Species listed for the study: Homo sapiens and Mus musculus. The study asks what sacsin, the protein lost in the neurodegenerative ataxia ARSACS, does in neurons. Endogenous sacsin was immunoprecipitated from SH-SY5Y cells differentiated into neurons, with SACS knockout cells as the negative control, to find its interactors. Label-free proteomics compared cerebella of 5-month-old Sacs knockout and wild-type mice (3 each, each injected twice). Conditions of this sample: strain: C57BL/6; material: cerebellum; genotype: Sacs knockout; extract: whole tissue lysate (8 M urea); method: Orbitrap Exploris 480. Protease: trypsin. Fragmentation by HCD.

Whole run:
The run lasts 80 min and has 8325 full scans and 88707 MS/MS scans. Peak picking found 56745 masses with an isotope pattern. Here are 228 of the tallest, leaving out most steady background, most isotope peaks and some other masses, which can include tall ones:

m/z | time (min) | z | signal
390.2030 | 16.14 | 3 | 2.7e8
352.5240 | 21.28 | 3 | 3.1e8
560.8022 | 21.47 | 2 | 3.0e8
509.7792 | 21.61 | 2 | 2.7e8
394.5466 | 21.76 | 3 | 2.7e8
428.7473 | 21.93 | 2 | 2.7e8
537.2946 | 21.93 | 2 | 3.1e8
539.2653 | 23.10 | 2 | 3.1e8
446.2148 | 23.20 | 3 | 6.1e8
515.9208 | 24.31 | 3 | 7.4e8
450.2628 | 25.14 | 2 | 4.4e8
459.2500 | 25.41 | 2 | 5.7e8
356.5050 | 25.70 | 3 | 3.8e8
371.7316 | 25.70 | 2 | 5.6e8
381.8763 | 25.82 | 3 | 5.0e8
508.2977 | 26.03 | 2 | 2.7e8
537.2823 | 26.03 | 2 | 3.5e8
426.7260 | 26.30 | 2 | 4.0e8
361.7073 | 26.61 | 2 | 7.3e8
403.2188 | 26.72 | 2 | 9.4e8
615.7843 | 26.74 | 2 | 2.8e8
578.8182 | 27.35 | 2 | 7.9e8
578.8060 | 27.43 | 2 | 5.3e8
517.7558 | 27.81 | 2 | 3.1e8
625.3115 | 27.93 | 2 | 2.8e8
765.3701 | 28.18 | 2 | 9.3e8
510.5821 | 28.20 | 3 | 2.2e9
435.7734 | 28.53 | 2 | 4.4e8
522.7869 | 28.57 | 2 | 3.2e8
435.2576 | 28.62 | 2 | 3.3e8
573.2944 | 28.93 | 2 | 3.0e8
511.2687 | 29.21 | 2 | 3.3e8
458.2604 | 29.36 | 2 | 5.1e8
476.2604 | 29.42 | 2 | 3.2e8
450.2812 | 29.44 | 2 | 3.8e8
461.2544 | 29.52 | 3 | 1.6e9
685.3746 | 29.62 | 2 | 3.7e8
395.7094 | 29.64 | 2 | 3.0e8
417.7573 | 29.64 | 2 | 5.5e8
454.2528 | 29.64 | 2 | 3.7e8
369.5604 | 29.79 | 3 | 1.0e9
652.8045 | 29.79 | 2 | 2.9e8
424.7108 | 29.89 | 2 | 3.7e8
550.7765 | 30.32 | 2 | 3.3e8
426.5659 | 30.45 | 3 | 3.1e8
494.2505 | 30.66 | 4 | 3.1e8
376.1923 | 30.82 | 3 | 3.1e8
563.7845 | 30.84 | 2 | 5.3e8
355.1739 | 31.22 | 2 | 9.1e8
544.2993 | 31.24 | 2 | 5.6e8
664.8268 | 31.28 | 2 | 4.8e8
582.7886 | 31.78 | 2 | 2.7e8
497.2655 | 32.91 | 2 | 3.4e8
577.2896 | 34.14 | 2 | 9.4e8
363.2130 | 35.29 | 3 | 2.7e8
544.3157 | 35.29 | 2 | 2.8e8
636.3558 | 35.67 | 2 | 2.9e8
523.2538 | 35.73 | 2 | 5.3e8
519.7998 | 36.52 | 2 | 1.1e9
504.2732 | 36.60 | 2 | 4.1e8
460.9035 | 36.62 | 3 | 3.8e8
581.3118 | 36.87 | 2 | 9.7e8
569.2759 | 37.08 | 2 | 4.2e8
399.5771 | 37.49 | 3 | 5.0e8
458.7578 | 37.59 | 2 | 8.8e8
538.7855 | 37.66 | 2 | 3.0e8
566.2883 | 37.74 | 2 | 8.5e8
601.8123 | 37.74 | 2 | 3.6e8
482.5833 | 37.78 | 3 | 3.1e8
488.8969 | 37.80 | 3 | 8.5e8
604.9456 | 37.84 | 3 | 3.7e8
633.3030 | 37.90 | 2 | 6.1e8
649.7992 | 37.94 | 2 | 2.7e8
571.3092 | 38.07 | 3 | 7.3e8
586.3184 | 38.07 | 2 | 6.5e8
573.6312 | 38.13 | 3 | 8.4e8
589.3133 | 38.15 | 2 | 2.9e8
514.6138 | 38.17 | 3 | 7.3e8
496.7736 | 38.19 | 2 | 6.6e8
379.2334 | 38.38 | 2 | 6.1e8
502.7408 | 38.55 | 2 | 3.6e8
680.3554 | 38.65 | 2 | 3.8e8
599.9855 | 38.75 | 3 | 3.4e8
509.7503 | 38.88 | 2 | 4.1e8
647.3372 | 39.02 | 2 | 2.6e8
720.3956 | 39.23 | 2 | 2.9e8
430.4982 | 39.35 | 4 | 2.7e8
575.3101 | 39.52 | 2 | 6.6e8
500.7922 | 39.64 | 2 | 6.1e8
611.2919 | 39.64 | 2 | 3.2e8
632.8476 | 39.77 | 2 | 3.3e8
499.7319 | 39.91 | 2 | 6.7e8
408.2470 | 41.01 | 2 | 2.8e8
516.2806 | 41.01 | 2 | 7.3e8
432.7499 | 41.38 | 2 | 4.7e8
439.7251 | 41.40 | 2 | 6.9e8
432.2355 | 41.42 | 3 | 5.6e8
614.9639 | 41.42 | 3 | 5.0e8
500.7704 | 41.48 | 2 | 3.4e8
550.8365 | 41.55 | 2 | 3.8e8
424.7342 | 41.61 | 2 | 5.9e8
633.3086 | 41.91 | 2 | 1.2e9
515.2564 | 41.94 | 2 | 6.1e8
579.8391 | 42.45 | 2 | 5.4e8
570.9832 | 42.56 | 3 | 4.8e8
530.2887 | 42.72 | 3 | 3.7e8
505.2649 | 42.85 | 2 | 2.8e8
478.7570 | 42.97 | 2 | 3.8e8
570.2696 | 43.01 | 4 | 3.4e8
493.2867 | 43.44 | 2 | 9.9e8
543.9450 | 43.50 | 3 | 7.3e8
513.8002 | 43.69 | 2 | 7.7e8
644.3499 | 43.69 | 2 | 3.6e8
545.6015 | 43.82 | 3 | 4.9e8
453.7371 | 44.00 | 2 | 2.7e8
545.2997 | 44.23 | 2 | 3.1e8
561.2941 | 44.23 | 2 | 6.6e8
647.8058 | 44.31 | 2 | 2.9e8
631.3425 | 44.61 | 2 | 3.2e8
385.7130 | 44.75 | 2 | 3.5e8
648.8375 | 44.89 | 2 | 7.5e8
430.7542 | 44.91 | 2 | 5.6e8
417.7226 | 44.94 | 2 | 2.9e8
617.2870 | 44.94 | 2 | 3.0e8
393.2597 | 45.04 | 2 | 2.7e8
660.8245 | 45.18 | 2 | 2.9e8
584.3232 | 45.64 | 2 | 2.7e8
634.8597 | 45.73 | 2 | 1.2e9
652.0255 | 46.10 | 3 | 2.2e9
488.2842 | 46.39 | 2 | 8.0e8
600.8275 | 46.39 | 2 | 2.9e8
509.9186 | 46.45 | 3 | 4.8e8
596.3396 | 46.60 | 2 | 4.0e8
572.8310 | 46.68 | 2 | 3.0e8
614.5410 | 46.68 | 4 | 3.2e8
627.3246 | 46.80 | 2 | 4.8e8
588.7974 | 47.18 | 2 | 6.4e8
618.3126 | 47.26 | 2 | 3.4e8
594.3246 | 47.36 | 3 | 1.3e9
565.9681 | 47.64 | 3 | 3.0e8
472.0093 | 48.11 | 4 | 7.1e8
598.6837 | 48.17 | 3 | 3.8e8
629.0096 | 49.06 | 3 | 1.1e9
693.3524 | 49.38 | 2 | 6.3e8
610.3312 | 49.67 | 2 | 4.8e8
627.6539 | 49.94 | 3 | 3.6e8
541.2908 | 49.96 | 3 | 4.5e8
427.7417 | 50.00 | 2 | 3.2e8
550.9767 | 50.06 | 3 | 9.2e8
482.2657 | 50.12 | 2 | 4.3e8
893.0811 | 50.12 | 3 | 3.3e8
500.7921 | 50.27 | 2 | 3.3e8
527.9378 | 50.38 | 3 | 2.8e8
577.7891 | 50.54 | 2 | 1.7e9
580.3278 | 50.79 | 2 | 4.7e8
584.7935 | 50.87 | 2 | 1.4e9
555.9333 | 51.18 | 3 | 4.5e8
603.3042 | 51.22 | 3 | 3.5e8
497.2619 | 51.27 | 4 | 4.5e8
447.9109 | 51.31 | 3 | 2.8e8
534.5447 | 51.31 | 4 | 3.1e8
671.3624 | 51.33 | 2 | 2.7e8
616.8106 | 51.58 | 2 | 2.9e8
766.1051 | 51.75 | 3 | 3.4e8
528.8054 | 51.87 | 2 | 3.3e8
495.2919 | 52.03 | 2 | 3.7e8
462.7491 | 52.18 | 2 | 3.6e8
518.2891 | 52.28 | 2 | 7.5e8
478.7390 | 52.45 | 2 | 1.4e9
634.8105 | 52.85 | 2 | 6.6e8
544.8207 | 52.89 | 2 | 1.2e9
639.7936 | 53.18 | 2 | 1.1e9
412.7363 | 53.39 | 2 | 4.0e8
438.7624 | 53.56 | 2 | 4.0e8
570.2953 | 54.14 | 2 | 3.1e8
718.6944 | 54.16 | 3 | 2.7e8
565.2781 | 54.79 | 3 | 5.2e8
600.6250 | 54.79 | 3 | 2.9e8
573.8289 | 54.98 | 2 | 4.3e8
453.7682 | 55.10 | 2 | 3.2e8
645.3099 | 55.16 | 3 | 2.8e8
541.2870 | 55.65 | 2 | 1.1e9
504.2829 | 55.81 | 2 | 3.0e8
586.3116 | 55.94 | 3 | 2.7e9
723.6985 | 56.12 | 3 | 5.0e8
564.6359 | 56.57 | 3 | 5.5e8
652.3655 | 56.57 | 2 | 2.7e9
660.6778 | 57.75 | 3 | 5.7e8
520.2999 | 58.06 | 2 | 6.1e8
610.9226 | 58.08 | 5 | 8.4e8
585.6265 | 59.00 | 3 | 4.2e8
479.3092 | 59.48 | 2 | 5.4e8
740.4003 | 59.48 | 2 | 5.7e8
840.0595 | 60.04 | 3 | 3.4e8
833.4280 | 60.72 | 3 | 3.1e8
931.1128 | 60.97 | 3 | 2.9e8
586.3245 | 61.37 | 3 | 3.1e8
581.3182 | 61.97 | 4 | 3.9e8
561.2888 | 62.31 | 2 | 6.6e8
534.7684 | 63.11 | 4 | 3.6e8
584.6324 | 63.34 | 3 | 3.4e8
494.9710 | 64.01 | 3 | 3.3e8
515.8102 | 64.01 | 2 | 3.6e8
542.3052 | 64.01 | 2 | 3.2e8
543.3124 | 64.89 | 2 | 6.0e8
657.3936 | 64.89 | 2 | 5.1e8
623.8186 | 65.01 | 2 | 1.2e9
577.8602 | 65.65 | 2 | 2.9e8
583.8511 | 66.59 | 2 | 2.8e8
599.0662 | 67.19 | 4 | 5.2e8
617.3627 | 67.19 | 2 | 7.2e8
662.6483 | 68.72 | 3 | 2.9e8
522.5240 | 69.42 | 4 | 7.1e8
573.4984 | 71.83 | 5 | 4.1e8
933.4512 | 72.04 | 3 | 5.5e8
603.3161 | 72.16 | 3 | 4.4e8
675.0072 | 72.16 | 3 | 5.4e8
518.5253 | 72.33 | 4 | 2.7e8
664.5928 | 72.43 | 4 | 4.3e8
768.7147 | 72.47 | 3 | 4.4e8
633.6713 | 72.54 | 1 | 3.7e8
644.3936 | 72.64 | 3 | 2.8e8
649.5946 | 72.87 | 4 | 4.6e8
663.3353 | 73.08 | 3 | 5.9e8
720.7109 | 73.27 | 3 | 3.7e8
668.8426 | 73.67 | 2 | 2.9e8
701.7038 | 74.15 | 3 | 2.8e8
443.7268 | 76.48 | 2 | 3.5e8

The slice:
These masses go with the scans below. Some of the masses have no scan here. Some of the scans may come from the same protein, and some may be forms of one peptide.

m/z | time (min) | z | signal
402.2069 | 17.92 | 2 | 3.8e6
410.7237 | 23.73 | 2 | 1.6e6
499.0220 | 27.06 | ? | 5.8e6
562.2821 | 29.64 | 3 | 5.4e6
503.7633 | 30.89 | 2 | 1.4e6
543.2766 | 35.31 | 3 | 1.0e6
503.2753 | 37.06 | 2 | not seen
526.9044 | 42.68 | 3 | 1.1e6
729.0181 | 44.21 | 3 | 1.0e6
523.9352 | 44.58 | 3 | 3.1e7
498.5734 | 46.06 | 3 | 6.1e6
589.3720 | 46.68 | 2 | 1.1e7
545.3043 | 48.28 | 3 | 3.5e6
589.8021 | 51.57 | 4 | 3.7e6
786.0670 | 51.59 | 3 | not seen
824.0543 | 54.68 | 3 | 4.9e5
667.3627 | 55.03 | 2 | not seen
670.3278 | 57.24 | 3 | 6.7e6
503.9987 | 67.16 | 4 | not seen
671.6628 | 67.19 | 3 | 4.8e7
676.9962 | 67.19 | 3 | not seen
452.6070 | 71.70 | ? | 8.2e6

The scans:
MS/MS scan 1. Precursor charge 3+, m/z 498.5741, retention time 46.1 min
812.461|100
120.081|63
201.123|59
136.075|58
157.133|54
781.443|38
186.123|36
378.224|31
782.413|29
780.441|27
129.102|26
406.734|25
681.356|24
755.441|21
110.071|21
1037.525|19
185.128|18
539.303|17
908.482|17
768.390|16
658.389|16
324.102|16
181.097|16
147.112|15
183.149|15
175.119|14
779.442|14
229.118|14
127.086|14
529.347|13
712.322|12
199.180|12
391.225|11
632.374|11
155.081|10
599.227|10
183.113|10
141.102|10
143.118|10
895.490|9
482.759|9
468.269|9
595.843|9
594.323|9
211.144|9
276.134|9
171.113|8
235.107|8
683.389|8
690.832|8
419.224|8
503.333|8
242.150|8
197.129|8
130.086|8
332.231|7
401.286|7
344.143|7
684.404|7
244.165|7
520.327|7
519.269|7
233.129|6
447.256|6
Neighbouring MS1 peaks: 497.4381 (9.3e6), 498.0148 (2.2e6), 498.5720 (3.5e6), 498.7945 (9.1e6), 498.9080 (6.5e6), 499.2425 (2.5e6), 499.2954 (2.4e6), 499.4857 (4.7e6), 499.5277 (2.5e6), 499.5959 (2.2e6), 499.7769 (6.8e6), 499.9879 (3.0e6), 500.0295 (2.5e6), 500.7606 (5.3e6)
Sequence: YC(cam)FQITSFDGKK (99%)
Source protein: DCC-interacting protein 13-alpha (Appl1, Q8K3H0)
Labelled peaks:
147.11	y(1)
332.23	y(3)
447.26	y(4)
594.32	y(5)
681.36	y(6)
782.41	y(7)
895.49	y(8)
324.10	b(2)
599.23	b(4)
712.32	b(5)
129.10	y(1)-H2O
130.09	y(1)-NH3
120.08	immonium F
136.08	immonium Y

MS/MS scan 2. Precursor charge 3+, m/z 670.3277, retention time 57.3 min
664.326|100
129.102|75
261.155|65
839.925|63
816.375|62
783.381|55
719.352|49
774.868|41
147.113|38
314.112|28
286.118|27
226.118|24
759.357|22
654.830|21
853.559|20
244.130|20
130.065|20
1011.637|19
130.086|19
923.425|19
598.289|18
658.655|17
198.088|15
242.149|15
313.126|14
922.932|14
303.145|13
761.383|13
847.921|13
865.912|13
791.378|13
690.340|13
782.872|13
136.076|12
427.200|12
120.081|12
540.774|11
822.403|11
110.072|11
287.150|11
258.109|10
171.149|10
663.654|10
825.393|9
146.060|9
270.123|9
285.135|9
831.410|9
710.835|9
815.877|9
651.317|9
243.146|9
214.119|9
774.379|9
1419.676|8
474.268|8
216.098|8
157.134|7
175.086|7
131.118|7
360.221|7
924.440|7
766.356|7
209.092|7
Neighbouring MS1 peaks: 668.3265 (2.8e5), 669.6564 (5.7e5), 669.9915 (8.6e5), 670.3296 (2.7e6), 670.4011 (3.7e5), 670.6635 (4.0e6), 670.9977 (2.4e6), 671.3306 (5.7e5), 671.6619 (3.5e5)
Sequence: QW(ox)LQEIDRYASENVNK (75%)
Source protein: Ras-related protein Rab-1A (Rab1a, P62821) (or a close relative), if the peptide is right
Labelled peaks:
147.11	y(1)
261.16	y(2)
360.22	y(3)
474.27	y(4)
690.34	y(6)
761.38	y(7)
924.44	y(8)
540.77	y(9)^2+
598.29	y(10)^2+
654.83	y(11)^2+
719.35	y(12)^2+
783.38	y(13)^2+
839.93	y(14)^2+
129.10	y(1)-H2O
130.09	y(1)-NH3
243.15	y(2)-H2O
244.13	y(2)-NH3
1419.68	y(12)-H2O
710.84	y(12)-NH3^2+
774.38	y(13)-H2O^2+
774.87	y(13)-NH3^2+
831.41	y(14)-NH3^2+
313.13	b(2)-H2O
314.11	b(2)-NH3
427.20	b(3)-NH3
651.32	b(10)-H2O^2+
759.36	b(12)-H2O^2+
816.38	b(13)-H2O^2+
865.91	b(14)-H2O^2+
922.93	b(15)-H2O^2+
923.43	b(15)-NH3^2+
303.15	a(2)
664.33	p-H2O^3+
214.12	int(NV)
242.15	int(LQ)
258.11	int(QE)
136.08	immonium Y

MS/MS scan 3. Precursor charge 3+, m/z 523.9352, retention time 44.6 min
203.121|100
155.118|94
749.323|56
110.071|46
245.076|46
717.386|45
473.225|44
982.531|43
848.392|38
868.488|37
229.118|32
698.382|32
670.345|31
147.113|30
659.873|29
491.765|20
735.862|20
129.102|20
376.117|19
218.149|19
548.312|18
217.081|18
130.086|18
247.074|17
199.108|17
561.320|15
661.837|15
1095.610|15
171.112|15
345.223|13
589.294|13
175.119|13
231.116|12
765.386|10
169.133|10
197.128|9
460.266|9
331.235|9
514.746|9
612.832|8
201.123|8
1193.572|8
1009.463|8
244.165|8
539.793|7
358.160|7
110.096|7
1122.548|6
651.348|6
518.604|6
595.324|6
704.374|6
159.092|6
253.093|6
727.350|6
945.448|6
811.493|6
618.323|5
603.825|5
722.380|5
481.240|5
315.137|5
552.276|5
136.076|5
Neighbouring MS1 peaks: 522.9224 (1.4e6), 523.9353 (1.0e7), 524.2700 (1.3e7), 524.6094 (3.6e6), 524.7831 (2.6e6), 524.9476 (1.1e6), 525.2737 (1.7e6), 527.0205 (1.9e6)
Sequence: VMDELNGLHTELAK (99%)
Source protein: DCC-interacting protein 13-beta (Appl2, Q8K3G9)
Labelled peaks:
147.11	y(1)
218.15	y(2)
331.24	y(3)
561.32	y(5)
698.38	y(6)
868.49	y(8)
982.53	y(9)
491.77	y(9)^2+
1095.61	y(10)
548.31	y(10)^2+
612.83	y(11)^2+
670.35	y(12)^2+
735.86	y(13)^2+
231.12	b(2)
1009.46	b(9)
129.10	y(1)-H2O
130.09	y(1)-NH3
201.12	y(2)-NH3
539.79	y(10)-NH3^2+
603.83	y(11)-H2O^2+
661.84	y(12)-NH3^2+
727.35	y(13)-NH3^2+
203.12	a(2)
171.11	int(GL)
217.08	int(DE-CO)
245.08	int(DE)
247.07	int(MD)
358.16	int(DEL)
376.12	int(MDE)
481.24	int(LHTE)
110.07	immonium H

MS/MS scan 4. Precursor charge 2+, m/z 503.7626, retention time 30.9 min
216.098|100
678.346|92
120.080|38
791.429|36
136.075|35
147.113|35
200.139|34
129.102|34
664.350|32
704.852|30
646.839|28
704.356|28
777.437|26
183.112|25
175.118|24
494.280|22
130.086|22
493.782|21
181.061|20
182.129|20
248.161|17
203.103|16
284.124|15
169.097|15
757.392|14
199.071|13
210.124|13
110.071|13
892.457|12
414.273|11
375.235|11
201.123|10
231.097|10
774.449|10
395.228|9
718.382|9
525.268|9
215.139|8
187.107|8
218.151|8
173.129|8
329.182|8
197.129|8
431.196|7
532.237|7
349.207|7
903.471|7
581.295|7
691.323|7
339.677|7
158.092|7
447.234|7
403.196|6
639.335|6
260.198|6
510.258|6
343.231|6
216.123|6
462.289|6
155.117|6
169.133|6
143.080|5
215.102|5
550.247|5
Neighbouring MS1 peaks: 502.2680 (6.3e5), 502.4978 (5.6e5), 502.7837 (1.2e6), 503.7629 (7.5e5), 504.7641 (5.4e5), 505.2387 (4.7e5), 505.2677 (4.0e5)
Sequence: SQLPADFTK (90%)
Labelled peaks:
147.11	y(1)
248.16	y(2)
395.23	y(3)
510.26	y(4)
581.30	y(5)
678.35	y(6)
339.68	y(6)^2+
791.43	y(7)
216.10	b(2)
329.18	b(3)
129.10	y(1)-H2O
130.09	y(1)-NH3
199.07	b(2)-NH3
284.12	int(PAD)
532.24	int(PADFT)
120.08	immonium F

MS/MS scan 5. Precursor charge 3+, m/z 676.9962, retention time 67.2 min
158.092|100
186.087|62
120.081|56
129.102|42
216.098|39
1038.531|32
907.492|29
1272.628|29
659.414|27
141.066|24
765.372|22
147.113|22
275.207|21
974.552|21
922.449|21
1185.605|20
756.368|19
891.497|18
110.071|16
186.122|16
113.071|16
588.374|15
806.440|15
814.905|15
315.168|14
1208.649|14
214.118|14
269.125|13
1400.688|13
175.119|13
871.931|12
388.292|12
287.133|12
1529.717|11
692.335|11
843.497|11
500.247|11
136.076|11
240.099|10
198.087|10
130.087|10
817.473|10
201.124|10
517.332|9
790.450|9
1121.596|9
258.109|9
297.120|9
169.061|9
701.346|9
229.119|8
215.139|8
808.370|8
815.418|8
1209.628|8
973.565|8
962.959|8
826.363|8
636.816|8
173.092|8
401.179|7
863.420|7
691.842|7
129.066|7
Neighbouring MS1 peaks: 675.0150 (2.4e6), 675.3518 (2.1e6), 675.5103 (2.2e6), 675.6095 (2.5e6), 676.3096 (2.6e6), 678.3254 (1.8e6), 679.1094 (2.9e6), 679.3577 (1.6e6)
Sequence: NATNVEQSFM(ox)TMAAEIKK (50%); NATNVEQSFMTM(ox)AAEIKK (45%)
Same sequence; the site is what is uncertain.
Source protein: Ras-related protein Rab-1A (Rab1a, P62821)
Labelled peaks (best match):
147.11	y(1)
275.21	y(2)
388.29	y(3)
517.33	y(4)
588.37	y(5)
659.41	y(6)
790.45	y(7)
891.50	y(8)
1038.53	y(9)
1185.61	y(10)
1272.63	y(11)
636.82	y(11)^2+
1400.69	y(12)
1529.72	y(13)
765.37	y(13)^2+
814.91	y(14)^2+
871.93	y(15)^2+
922.45	y(16)^2+
186.09	b(2)
287.13	b(3)
401.18	b(4)
500.25	b(5)
129.10	y(1)-H2O
130.09	y(1)-NH3
1121.60	y(10)-CH4SO
691.84	y(12)-H2O^2+
692.34	y(12)-NH3^2+
756.37	y(13)-H2O^2+
863.42	y(15)-NH3^2+
169.06	b(2)-NH3
269.13	b(3)-H2O
826.36	b(8)-H2O
158.09	a(2)
173.09	int(AT)
186.12	int(NV-CO)
198.09	int(TN-H2O)
201.12	int(VE-CO)
214.12	int(NV)
216.10	int(TN)
229.12	int(VE)
240.10	int(EQ-H2O)
258.11	int(EQ)
315.17	int(TNV)
120.08	immonium F

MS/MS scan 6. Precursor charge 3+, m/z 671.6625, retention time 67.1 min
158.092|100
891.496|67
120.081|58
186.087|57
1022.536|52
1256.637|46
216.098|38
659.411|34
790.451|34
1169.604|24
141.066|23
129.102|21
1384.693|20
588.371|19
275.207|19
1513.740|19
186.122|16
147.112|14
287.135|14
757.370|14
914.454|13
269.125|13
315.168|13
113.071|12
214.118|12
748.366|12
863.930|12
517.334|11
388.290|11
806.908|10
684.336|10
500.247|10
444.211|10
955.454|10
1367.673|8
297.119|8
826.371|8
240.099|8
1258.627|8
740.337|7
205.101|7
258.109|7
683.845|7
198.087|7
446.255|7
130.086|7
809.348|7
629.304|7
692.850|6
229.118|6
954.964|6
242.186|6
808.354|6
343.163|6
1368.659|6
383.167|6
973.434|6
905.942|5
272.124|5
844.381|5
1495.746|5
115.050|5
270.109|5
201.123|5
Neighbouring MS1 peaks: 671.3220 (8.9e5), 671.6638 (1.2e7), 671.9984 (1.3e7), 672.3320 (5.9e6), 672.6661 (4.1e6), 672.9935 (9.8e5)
Sequence: NATNVEQSFMTMAAEIKK (99%)
Source protein: Ras-related protein Rab-1A (Rab1a, P62821)
Labelled peaks:
147.11	y(1)
275.21	y(2)
388.29	y(3)
517.33	y(4)
588.37	y(5)
659.41	y(6)
790.45	y(7)
891.50	y(8)
446.26	y(8)^2+
1022.54	y(9)
1169.60	y(10)
1256.64	y(11)
1384.69	y(12)
692.85	y(12)^2+
1513.74	y(13)
757.37	y(13)^2+
806.91	y(14)^2+
863.93	y(15)^2+
914.45	y(16)^2+
186.09	b(2)
287.14	b(3)
500.25	b(5)
844.38	b(8)
129.10	y(1)-H2O
130.09	y(1)-NH3
1367.67	y(12)-NH3
683.85	y(12)-H2O^2+
684.34	y(12)-NH3^2+
748.37	y(13)-H2O^2+
905.94	y(16)-NH3^2+
269.13	b(3)-H2O
270.11	b(3)-NH3
383.17	b(4)-H2O
826.37	b(8)-H2O
973.43	b(9)-H2O
158.09	a(2)
186.12	int(NV-CO)
198.09	int(TN-H2O)
201.12	int(VE-CO)
214.12	int(NV)
216.10	int(TN)
229.12	int(VE)
240.10	int(EQ-H2O)
242.19	int(IK)
258.11	int(EQ)
272.12	int(AAE)
315.17	int(TNV)
343.16	int(NVE)
444.21	int(TNVE)
120.08	immonium F

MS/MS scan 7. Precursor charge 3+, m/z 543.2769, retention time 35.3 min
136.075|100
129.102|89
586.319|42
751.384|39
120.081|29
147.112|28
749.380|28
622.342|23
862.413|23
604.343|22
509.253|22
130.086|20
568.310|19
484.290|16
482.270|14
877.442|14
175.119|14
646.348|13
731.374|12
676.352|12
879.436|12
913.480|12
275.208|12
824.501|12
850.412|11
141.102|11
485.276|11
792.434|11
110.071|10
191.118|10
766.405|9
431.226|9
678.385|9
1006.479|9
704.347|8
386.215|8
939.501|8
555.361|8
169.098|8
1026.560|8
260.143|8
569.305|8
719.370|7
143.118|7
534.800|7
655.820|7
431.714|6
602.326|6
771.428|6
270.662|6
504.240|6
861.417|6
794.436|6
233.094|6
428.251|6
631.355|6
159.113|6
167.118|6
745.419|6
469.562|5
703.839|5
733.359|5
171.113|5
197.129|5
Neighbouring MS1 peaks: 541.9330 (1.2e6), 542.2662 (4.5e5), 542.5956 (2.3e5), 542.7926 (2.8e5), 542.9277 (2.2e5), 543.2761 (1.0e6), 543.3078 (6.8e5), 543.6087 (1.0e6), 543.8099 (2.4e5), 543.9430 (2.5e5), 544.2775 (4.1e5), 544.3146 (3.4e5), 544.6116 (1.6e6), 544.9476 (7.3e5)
Sequence: KGIEGTYQELCMKK (99%)
Source protein: Long-chain-fatty-acid--CoA ligase 6 (Acsl6, Q91WC3)
Labelled peaks:
147.11	y(1)
275.21	y(2)
509.25	y(4)
622.34	y(5)
751.38	y(6)
879.44	y(7)
428.25	b(4)
485.28	b(5)
586.32	b(6)
749.38	b(7)
877.44	b(8)
1006.48	b(9)
129.10	y(1)-H2O
130.09	y(1)-NH3
862.41	y(7)-NH3
431.71	y(7)-NH3^2+
169.10	b(2)-NH3
141.10	b(3)-H2O^2+
568.31	b(6)-H2O
731.37	b(7)-H2O
143.12	int(GI-CO)
171.11	int(GI)
260.14	int(MK)
136.08	immonium Y

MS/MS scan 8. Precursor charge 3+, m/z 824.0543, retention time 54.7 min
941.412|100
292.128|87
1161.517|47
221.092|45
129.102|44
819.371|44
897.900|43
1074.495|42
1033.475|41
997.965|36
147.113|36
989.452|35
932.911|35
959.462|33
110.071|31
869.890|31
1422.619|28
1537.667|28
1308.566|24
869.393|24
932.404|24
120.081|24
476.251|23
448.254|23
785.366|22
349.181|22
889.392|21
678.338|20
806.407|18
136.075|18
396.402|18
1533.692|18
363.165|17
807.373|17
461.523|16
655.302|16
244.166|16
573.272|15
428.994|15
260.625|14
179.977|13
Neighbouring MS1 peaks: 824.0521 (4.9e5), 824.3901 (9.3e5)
Sequence: GYALALSGTVDNFSDSGHSEISSR (99%)
Source protein: Rap guanine nucleotide exchange factor 2 (Rapgef2, Q8CHG7)
Labelled peaks:
349.18	y(3)
678.34	y(6)
959.46	y(9)
1074.50	y(10)
1161.52	y(11)
1308.57	y(12)
1422.62	y(13)
1537.67	y(14)
869.39	y(16)^2+
897.90	y(17)^2+
941.41	y(18)^2+
997.97	y(19)^2+
1033.48	y(20)^2+
221.09	b(2)
292.13	b(3)
476.25	b(5)
889.39	y(17)-NH3^2+
932.40	y(18)-H2O^2+
932.91	y(18)-NH3^2+
989.45	y(19)-NH3^2+
448.25	a(5)
110.07	immonium H
120.08	immonium F
136.08	immonium Y
869.89	y(16)^2+ isotope

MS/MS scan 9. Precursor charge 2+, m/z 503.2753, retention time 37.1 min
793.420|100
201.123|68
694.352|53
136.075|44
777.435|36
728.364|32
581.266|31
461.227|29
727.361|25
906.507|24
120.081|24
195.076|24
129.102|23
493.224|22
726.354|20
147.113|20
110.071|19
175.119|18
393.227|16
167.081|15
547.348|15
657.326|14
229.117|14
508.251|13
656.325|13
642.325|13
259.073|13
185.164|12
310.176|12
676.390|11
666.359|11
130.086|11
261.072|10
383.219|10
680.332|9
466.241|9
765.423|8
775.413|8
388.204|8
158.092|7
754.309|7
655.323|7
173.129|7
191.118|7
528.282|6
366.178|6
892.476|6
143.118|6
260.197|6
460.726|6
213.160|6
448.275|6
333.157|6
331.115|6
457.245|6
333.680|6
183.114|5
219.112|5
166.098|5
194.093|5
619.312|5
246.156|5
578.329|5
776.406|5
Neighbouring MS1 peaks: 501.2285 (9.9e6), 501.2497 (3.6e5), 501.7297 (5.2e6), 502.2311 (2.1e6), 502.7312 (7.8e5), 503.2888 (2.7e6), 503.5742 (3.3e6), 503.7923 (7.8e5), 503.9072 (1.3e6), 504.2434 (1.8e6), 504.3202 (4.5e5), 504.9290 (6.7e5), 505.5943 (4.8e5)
Sequence: DLTEVSTLK (99%)
Source protein: DCC-interacting protein 13-beta (Appl2, Q8K3G9)
Labelled peaks:
147.11	y(1)
260.20	y(2)
448.28	y(4)
547.35	y(5)
676.39	y(6)
777.44	y(7)
229.12	b(2)
129.10	y(1)-H2O
130.09	y(1)-NH3
201.12	a(2)
Likely co-fragmented peptide: M(ox)YKEEGLNAFYK (3+), giving y(2) 310.18, y(3) 457.25, y(4) 528.28, y(5) 642.33, b(6) 754.31

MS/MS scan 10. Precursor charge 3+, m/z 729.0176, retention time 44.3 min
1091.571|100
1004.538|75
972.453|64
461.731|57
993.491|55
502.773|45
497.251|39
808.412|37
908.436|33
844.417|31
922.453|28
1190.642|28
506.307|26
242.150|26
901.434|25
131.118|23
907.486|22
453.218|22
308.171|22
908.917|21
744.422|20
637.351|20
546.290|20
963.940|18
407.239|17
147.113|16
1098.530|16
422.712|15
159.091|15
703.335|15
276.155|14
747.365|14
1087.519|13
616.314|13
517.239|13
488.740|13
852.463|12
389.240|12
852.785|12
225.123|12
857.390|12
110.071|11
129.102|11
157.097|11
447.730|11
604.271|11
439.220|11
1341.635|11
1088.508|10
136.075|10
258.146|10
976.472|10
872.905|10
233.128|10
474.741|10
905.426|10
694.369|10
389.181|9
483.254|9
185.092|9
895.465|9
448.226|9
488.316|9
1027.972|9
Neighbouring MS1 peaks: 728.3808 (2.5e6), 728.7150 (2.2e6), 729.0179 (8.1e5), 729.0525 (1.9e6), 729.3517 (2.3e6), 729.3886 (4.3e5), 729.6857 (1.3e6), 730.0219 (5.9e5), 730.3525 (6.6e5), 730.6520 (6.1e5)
Sequence: LQQASRPAMDWGPSLEENR (90%)
Source protein: Sodium-dependent proline transporter (Slc6a7, Q6PGE7)
Labelled peaks:
747.37	y(6)
844.42	y(7)
422.71	y(7)^2+
901.43	y(8)
1087.52	y(9)
872.91	y(15)^2+
908.44	y(16)^2+
972.45	y(17)^2+
242.15	b(2)
852.46	b(8)
1098.53	b(10)
1341.64	b(12)
963.94	y(17)-NH3^2+
1027.97	y(18)-NH3^2+
225.12	b(2)-NH3
483.25	b(9)-H2O^2+
159.09	immonium W
Likely co-fragmented peptide: LGHVVMGNNAVSPYQQVIEK (3+), giving y(1) 147.11, y(2) 276.16, b(3) 308.17, y(3) 389.24, b(4) 407.24, b(5) 506.31, b(6) 637.35, b(7) 694.37, y(6) 744.42, b(8) 808.41, y(7) 907.49, b(9) 922.45, b(10) 993.49, y(8) 1004.54, y(9) 1091.57, y(10) 1190.64

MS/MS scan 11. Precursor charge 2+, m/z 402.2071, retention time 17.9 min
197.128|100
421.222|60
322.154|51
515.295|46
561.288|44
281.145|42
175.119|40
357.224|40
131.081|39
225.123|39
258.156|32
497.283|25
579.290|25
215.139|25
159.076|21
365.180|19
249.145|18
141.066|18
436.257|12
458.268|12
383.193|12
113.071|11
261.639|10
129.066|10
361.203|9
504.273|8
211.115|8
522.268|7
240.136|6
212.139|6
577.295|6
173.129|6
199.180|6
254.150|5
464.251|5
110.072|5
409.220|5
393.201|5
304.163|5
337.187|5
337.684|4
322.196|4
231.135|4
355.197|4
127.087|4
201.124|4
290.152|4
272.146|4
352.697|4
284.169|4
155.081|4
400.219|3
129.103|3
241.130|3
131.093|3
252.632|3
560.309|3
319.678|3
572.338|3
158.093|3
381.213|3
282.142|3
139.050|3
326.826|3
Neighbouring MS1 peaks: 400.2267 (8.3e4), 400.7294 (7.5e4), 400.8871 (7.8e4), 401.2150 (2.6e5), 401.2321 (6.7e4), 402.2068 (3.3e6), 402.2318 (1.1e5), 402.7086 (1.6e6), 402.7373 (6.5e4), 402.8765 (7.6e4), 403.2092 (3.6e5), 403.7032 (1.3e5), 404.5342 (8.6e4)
Sequence: (pyro)-ELGTVM(ox)R (55%)
Source protein: Calmodulin-1 (Calm1, P0DP26) (or a close relative), if the peptide is right
Labelled peaks:
175.12	y(1)
322.15	y(2)
421.22	y(3)
522.27	y(4)
261.64	y(4)^2+
579.29	y(5)
290.15	y(5)^2+
225.12	b(2)
282.14	b(3)
383.19	b(4)
158.09	y(1)-NH3
258.16	y(2)-CH4SO
357.22	y(3)-CH4SO
252.63	y(4)-H2O^2+
515.30	y(5)-CH4SO
561.29	y(5)-H2O
281.15	y(5)-H2O^2+
337.68	y(6)-H2O^2+
365.18	b(4)-H2O
464.25	b(5)-H2O
197.13	a(2)
254.15	a(3)
355.20	a(4)
393.20	p-H2O^2+
131.08	int(GT-CO)
141.07	int(GT-H2O)
159.08	int(GT)
173.13	int(TV-CO)
201.12	int(TV)

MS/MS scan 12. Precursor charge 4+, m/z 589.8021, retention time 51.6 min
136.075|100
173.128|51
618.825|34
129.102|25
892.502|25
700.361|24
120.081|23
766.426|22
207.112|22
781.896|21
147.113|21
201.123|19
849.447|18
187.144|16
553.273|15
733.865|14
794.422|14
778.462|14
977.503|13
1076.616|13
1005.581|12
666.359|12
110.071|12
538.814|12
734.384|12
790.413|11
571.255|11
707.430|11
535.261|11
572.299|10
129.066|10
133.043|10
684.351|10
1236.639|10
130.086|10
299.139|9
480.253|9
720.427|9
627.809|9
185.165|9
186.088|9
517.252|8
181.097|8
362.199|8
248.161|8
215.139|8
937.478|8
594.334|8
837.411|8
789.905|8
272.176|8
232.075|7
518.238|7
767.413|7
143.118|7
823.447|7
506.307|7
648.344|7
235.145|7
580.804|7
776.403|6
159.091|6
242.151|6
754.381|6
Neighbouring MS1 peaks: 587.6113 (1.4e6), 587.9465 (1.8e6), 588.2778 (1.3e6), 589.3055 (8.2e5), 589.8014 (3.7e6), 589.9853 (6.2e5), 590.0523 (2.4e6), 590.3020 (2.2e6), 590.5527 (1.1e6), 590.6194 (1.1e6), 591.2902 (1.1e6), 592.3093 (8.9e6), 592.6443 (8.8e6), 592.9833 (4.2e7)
Sequence: QHLSSLQYYC(cam)ALNALQYRK (98%)
Source protein: DCC-interacting protein 13-beta (Appl2, Q8K3G9)
Labelled peaks:
147.11	y(1)
594.33	y(4)
707.43	y(5)
778.46	y(6)
892.50	y(7)
1005.58	y(8)
1076.62	y(9)
538.81	y(9)^2+
1236.64	y(10)
618.83	y(10)^2+
700.36	y(11)^2+
781.90	y(12)^2+
553.27	b(5)
666.36	b(6)
794.42	b(7)
129.10	y(1)-H2O
130.09	y(1)-NH3
837.41	y(13)-NH3^2+
937.48	y(15)-NH3^2+
535.26	b(5)-H2O
648.34	b(6)-H2O
776.40	b(7)-H2O
766.43	a(7)
173.13	int(LS-CO)
186.09	int(NA)
201.12	int(LS)
232.08	int(C(cam)A)
242.15	int(LQ)
110.07	immonium H
133.04	immonium C(cam)
136.08	immonium Y

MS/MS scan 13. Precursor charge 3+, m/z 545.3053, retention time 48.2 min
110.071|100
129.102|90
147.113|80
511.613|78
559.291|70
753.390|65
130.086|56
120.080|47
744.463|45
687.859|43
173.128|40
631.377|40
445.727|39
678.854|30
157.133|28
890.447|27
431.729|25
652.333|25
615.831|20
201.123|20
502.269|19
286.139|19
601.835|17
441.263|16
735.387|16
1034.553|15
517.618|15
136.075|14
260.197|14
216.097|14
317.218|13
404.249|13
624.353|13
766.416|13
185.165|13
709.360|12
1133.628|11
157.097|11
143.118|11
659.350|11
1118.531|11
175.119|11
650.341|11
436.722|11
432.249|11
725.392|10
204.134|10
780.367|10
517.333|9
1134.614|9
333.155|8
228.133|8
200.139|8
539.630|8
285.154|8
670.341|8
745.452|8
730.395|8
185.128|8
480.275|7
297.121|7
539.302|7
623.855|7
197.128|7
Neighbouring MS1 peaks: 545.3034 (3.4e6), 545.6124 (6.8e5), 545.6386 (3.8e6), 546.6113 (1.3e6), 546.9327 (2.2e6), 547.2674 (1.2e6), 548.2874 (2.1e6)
Sequence: (pyro)-QIDRGVTHLNISGLK (99%)
Source protein: Prolow-density lipoprotein receptor-related protein 1 (Lrp1, Q91ZX7)
Labelled peaks:
147.11	y(1)
260.20	y(2)
317.22	y(3)
404.25	y(4)
517.33	y(5)
631.38	y(6)
744.46	y(7)
441.26	y(8)^2+
753.39	b(7)
890.45	b(8)
445.73	b(8)^2+
502.27	b(9)^2+
559.29	b(10)^2+
615.83	b(11)^2+
659.35	b(12)^2+
687.86	b(13)^2+
129.10	y(1)-H2O
130.09	y(1)-NH3
436.72	b(8)-H2O^2+
650.34	b(12)-H2O^2+
678.85	b(13)-H2O^2+
197.13	a(2)
725.39	a(7)
539.30	p-H2O^3+
539.63	p-NH3^3+
157.10	int(GV)
173.13	int(VT-CO)
200.14	int(LN-CO)
201.12	int(VT)
228.13	int(LN)
110.07	immonium H

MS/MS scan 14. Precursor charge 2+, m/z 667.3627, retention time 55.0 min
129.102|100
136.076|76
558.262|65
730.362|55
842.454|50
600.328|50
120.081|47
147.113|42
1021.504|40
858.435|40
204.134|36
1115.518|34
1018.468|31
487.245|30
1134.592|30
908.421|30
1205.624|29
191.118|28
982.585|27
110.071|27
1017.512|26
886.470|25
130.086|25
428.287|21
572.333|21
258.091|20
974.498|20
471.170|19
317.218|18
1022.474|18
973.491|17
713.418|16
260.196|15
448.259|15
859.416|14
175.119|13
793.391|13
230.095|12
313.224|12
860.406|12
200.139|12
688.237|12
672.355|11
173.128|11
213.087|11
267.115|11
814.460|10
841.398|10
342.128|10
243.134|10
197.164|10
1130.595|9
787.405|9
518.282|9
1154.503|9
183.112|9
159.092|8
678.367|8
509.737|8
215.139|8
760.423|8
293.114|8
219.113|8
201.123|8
Sequence: KAILDDMVMLGK (99%)
Source protein: Long-chain-fatty-acid--CoA ligase 6 (Acsl6, Q91WC3)
Labelled peaks:
147.11	y(1)
204.13	y(2)
317.22	y(3)
448.26	y(4)
678.37	y(6)
793.39	y(7)
908.42	y(8)
1021.50	y(9)
1134.59	y(10)
1205.62	y(11)
200.14	b(2)
313.22	b(3)
787.41	b(7)
886.47	b(8)
1017.51	b(9)
1130.60	b(10)
129.10	y(1)-H2O
130.09	y(1)-NH3
183.11	b(2)-NH3
Likely co-fragmented peptide: AFPC(cam)WDEPAIK (2+), giving b(2) 219.11, y(2) 260.20, y(4) 428.29, y(6) 672.36, y(7) 858.44, y(8) 1018.47, y(9) 1115.52

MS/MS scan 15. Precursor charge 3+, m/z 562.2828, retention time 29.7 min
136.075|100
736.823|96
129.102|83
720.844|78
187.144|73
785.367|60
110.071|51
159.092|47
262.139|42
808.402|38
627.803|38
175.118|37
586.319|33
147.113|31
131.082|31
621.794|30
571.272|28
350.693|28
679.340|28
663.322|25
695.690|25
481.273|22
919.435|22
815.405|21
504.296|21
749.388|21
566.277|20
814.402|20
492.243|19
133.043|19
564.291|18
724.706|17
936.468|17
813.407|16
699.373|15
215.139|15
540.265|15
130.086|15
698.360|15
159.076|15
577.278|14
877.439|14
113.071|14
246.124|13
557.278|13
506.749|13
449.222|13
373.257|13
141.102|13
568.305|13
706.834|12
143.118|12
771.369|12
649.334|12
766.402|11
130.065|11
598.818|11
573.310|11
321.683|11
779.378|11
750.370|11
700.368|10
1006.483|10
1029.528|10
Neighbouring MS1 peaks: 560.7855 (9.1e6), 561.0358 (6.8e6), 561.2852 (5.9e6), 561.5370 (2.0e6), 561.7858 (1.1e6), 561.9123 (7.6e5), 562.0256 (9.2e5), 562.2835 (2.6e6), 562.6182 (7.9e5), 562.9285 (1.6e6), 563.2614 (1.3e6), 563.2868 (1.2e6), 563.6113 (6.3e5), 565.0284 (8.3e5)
Against scan 7, the neutral mass is about 57.02 Da heavier. Recurring here: scan 7's b(6), b(7), b(8), b(9) and y(1). Moved by the same mass: scan 7's y(4) to 566.28, y(6) to 808.40, y(7) to 936.47.
Sequence: KGIEGTYQELC(cam)MKK (99%)
Source protein: Long-chain-fatty-acid--CoA ligase 6 (Acsl6, Q91WC3)
Labelled peaks:
147.11	y(1)
566.28	y(4)
808.40	y(6)
936.47	y(7)
750.37	y(12)^2+
586.32	b(6)
749.39	b(7)
877.44	b(8)
1006.48	b(9)
129.10	y(1)-H2O
130.09	y(1)-NH3
919.44	y(7)-NH3
141.10	b(3)-H2O^2+
568.31	b(6)-H2O
133.04	immonium C(cam)
136.08	immonium Y

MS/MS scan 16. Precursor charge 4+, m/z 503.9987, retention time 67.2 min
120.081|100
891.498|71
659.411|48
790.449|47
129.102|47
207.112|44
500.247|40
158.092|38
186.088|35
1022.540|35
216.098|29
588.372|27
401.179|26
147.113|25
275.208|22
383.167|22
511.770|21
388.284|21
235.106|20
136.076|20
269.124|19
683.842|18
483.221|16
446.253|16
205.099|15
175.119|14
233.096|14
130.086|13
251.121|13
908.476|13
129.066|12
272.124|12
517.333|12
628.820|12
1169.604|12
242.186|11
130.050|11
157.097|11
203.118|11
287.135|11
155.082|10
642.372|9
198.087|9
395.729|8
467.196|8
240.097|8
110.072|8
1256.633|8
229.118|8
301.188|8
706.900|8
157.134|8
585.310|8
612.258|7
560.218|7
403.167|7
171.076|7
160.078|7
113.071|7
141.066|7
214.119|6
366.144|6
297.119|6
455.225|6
Same neutral mass as scan 6, at another charge and at about the same time. Shared peaks include that scan's y(5), y(6), y(7), y(8), y(8)^2+, y(9), y(10) and y(11).
Sequence: NATNVEQSFMTMAAEIKK (99%)
Source protein: Ras-related protein Rab-1A (Rab1a, P62821)
Labelled peaks:
147.11	y(1)
275.21	y(2)
517.33	y(4)
588.37	y(5)
659.41	y(6)
790.45	y(7)
395.73	y(7)^2+
891.50	y(8)
446.25	y(8)^2+
1022.54	y(9)
511.77	y(9)^2+
1169.60	y(10)
585.31	y(10)^2+
1256.63	y(11)
628.82	y(11)^2+
186.09	b(2)
287.14	b(3)
401.18	b(4)
500.25	b(5)
129.10	y(1)-H2O
130.09	y(1)-NH3
683.84	y(12)-H2O^2+
269.12	b(3)-H2O
383.17	b(4)-H2O
483.22	b(5)-NH3
612.26	b(6)-NH3
158.09	a(2)
198.09	int(TN-H2O)
205.10	int(MT-CO)
207.11	int(SF-CO)
214.12	int(NV)
216.10	int(TN)
229.12	int(VE)
233.10	int(MT)
235.11	int(SF)
242.19	int(IK)
272.12	int(AAE)
403.17	int(MAAE)
467.20	int(SFMT)
120.08	immonium F

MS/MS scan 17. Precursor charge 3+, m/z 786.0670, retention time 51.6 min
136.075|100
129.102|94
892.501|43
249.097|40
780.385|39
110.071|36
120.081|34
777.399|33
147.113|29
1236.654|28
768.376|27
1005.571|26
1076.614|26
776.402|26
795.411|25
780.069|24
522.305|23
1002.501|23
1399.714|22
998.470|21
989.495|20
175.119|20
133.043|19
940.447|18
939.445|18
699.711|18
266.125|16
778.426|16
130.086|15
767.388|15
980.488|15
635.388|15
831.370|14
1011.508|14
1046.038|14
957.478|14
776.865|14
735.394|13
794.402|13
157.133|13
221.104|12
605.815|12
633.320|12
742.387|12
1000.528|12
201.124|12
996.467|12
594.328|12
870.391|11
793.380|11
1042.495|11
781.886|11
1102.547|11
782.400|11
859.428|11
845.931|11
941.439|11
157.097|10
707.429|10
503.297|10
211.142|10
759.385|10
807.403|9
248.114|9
The same neutral mass as scan 12, in a different charge state and at about the same time. Shared peaks include that scan's y(1), y(4), y(5), y(7), y(8), y(9), y(10) and y(12)^2+.
Sequence: QHLSSLQYYC(cam)ALNALQYRK (99%)
Source protein: DCC-interacting protein 13-beta (Appl2, Q8K3G9)
Labelled peaks:
147.11	y(1)
594.33	y(4)
707.43	y(5)
892.50	y(7)
1005.57	y(8)
503.30	y(8)^2+
1076.61	y(9)
1236.65	y(10)
1399.71	y(11)
781.89	y(12)^2+
845.93	y(13)^2+
989.50	y(16)^2+
1046.04	y(17)^2+
266.13	b(2)
794.40	b(7)
957.48	b(8)
129.10	y(1)-H2O
130.09	y(1)-NH3
980.49	y(16)-H2O^2+
248.11	b(2)-H2O
249.10	b(2)-NH3
776.40	b(7)-H2O
777.40	b(7)-NH3
940.45	b(8)-NH3
1102.55	b(9)-H2O
780.07	p-H2O^3+
780.39	p-NH3^3+
201.12	int(LS)
110.07	immonium H
133.04	immonium C(cam)
136.08	immonium Y

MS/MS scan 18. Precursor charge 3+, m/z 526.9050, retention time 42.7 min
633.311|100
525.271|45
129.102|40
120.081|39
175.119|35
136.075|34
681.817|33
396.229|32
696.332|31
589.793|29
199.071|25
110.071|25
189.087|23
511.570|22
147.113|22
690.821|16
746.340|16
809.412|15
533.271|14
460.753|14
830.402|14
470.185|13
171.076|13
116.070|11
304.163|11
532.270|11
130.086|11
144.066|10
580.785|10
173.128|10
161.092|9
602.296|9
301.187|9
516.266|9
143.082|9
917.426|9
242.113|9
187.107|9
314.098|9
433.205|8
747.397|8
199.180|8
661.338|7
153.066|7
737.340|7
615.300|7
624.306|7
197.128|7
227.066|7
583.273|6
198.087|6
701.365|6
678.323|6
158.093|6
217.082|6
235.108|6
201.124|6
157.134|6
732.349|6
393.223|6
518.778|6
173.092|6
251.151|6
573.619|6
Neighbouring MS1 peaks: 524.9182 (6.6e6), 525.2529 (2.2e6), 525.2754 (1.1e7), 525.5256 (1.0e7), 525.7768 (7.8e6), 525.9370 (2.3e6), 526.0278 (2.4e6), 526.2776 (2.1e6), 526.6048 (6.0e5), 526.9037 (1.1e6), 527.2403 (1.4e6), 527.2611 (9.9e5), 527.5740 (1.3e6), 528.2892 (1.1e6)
Sequence: DTD(-h2o)SEEEIREAFR (40%); DT(-h2o)DSEEEIREAFR (25%); DTDS(-h2o)EEEIREAFR (15%)
Same sequence; the site is what is uncertain.
Source protein: Calmodulin-1 (Calm1, P0DP26) (or a close relative), if the peptide is right
Labelled peaks (best match):
175.12	y(1)
393.22	y(3)
396.23	y(6)^2+
460.75	y(7)^2+
525.27	y(8)^2+
589.79	y(9)^2+
633.31	y(10)^2+
681.82	y(11)^2+
732.35	y(12)^2+
217.08	b(2)
314.10	b(3)
158.09	y(1)-NH3
661.34	y(5)-NH3
516.27	y(8)-H2O^2+
580.79	y(9)-H2O^2+
624.31	y(10)-H2O^2+
199.07	b(2)-H2O
189.09	a(2)
120.08	immonium F

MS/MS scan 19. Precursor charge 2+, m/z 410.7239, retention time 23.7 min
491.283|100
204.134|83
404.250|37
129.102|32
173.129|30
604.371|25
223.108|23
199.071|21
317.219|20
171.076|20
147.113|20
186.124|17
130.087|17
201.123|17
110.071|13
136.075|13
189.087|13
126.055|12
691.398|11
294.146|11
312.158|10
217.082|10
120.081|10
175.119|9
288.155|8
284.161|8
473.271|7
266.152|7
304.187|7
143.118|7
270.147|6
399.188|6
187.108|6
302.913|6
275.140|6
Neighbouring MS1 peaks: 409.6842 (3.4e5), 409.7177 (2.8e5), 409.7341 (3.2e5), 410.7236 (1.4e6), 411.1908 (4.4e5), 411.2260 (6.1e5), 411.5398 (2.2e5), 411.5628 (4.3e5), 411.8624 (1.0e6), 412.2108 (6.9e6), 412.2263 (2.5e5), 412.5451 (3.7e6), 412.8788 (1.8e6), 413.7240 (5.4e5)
Sequence: ESLSSIGK (99%)
Source protein: Protein FAM136A (Fam136a, Q9CR98)
Labelled peaks:
147.11	y(1)
204.13	y(2)
317.22	y(3)
404.25	y(4)
491.28	y(5)
604.37	y(6)
691.40	y(7)
217.08	b(2)
129.10	y(1)-H2O
130.09	y(1)-NH3
186.12	y(2)-H2O
187.11	y(2)-NH3
473.27	y(5)-H2O
199.07	b(2)-H2O
312.16	b(3)-H2O
399.19	b(4)-H2O
189.09	a(2)
173.13	int(SL-CO)
201.12	int(SL)
270.15	int(SLS-H2O)
288.16	int(SLS)

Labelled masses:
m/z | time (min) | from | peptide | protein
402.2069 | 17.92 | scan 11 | (pyro)-ELGTVM(ox)R (uncertain) | Calm1 (or a close relative), if the peptide is right
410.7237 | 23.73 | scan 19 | ESLSSIGK | Fam136a
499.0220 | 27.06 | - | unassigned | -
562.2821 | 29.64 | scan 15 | KGIEGTYQELC(cam)MKK | Acsl6
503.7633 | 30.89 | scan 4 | SQLPADFTK | -
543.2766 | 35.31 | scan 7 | KGIEGTYQELCMKK | Acsl6
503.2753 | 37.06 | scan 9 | DLTEVSTLK | Appl2
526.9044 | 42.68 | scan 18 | DTD(-h2o)SEEEIREAFR (only a guess) | Calm1 (or a close relative), if the peptide is right
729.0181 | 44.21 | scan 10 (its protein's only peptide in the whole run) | LQQASRPAMDWGPSLEENR | Slc6a7 (rests on one peptide)
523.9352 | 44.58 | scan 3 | VMDELNGLHTELAK | Appl2
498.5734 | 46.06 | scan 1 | YC(cam)FQITSFDGKK | Appl1
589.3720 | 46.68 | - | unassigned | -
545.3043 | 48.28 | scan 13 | (pyro)-QIDRGVTHLNISGLK | Lrp1
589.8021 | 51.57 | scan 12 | QHLSSLQYYC(cam)ALNALQYRK | Appl2
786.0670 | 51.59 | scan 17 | QHLSSLQYYC(cam)ALNALQYRK | Appl2
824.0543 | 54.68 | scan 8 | GYALALSGTVDNFSDSGHSEISSR | Rapgef2
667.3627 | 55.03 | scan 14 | KAILDDMVMLGK | Acsl6
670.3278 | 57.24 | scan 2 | QW(ox)LQEIDRYASENVNK (uncertain) | Rab1a (or a close relative), if the peptide is right
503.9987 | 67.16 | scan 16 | NATNVEQSFMTMAAEIKK | Rab1a
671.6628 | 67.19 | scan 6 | NATNVEQSFMTMAAEIKK | Rab1a
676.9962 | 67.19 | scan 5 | NATNVEQSFM(ox)TMAAEIKK (site uncertain) | Rab1a
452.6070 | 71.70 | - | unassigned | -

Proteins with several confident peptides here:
- Scans 3, 9, 12 and 17: 3 peptides of DCC-interacting protein 13-beta (Appl2, Q8K3G9). These scans cover residues 92-105, 122-130 and 174-192 of its 662 residues.
- Scans 7, 14 and 15: 2 peptides of Long-chain-fatty-acid--CoA ligase 6 (Acsl6, Q91WC3). These scans cover residues 615-628 and 632-643 of its 697 residues.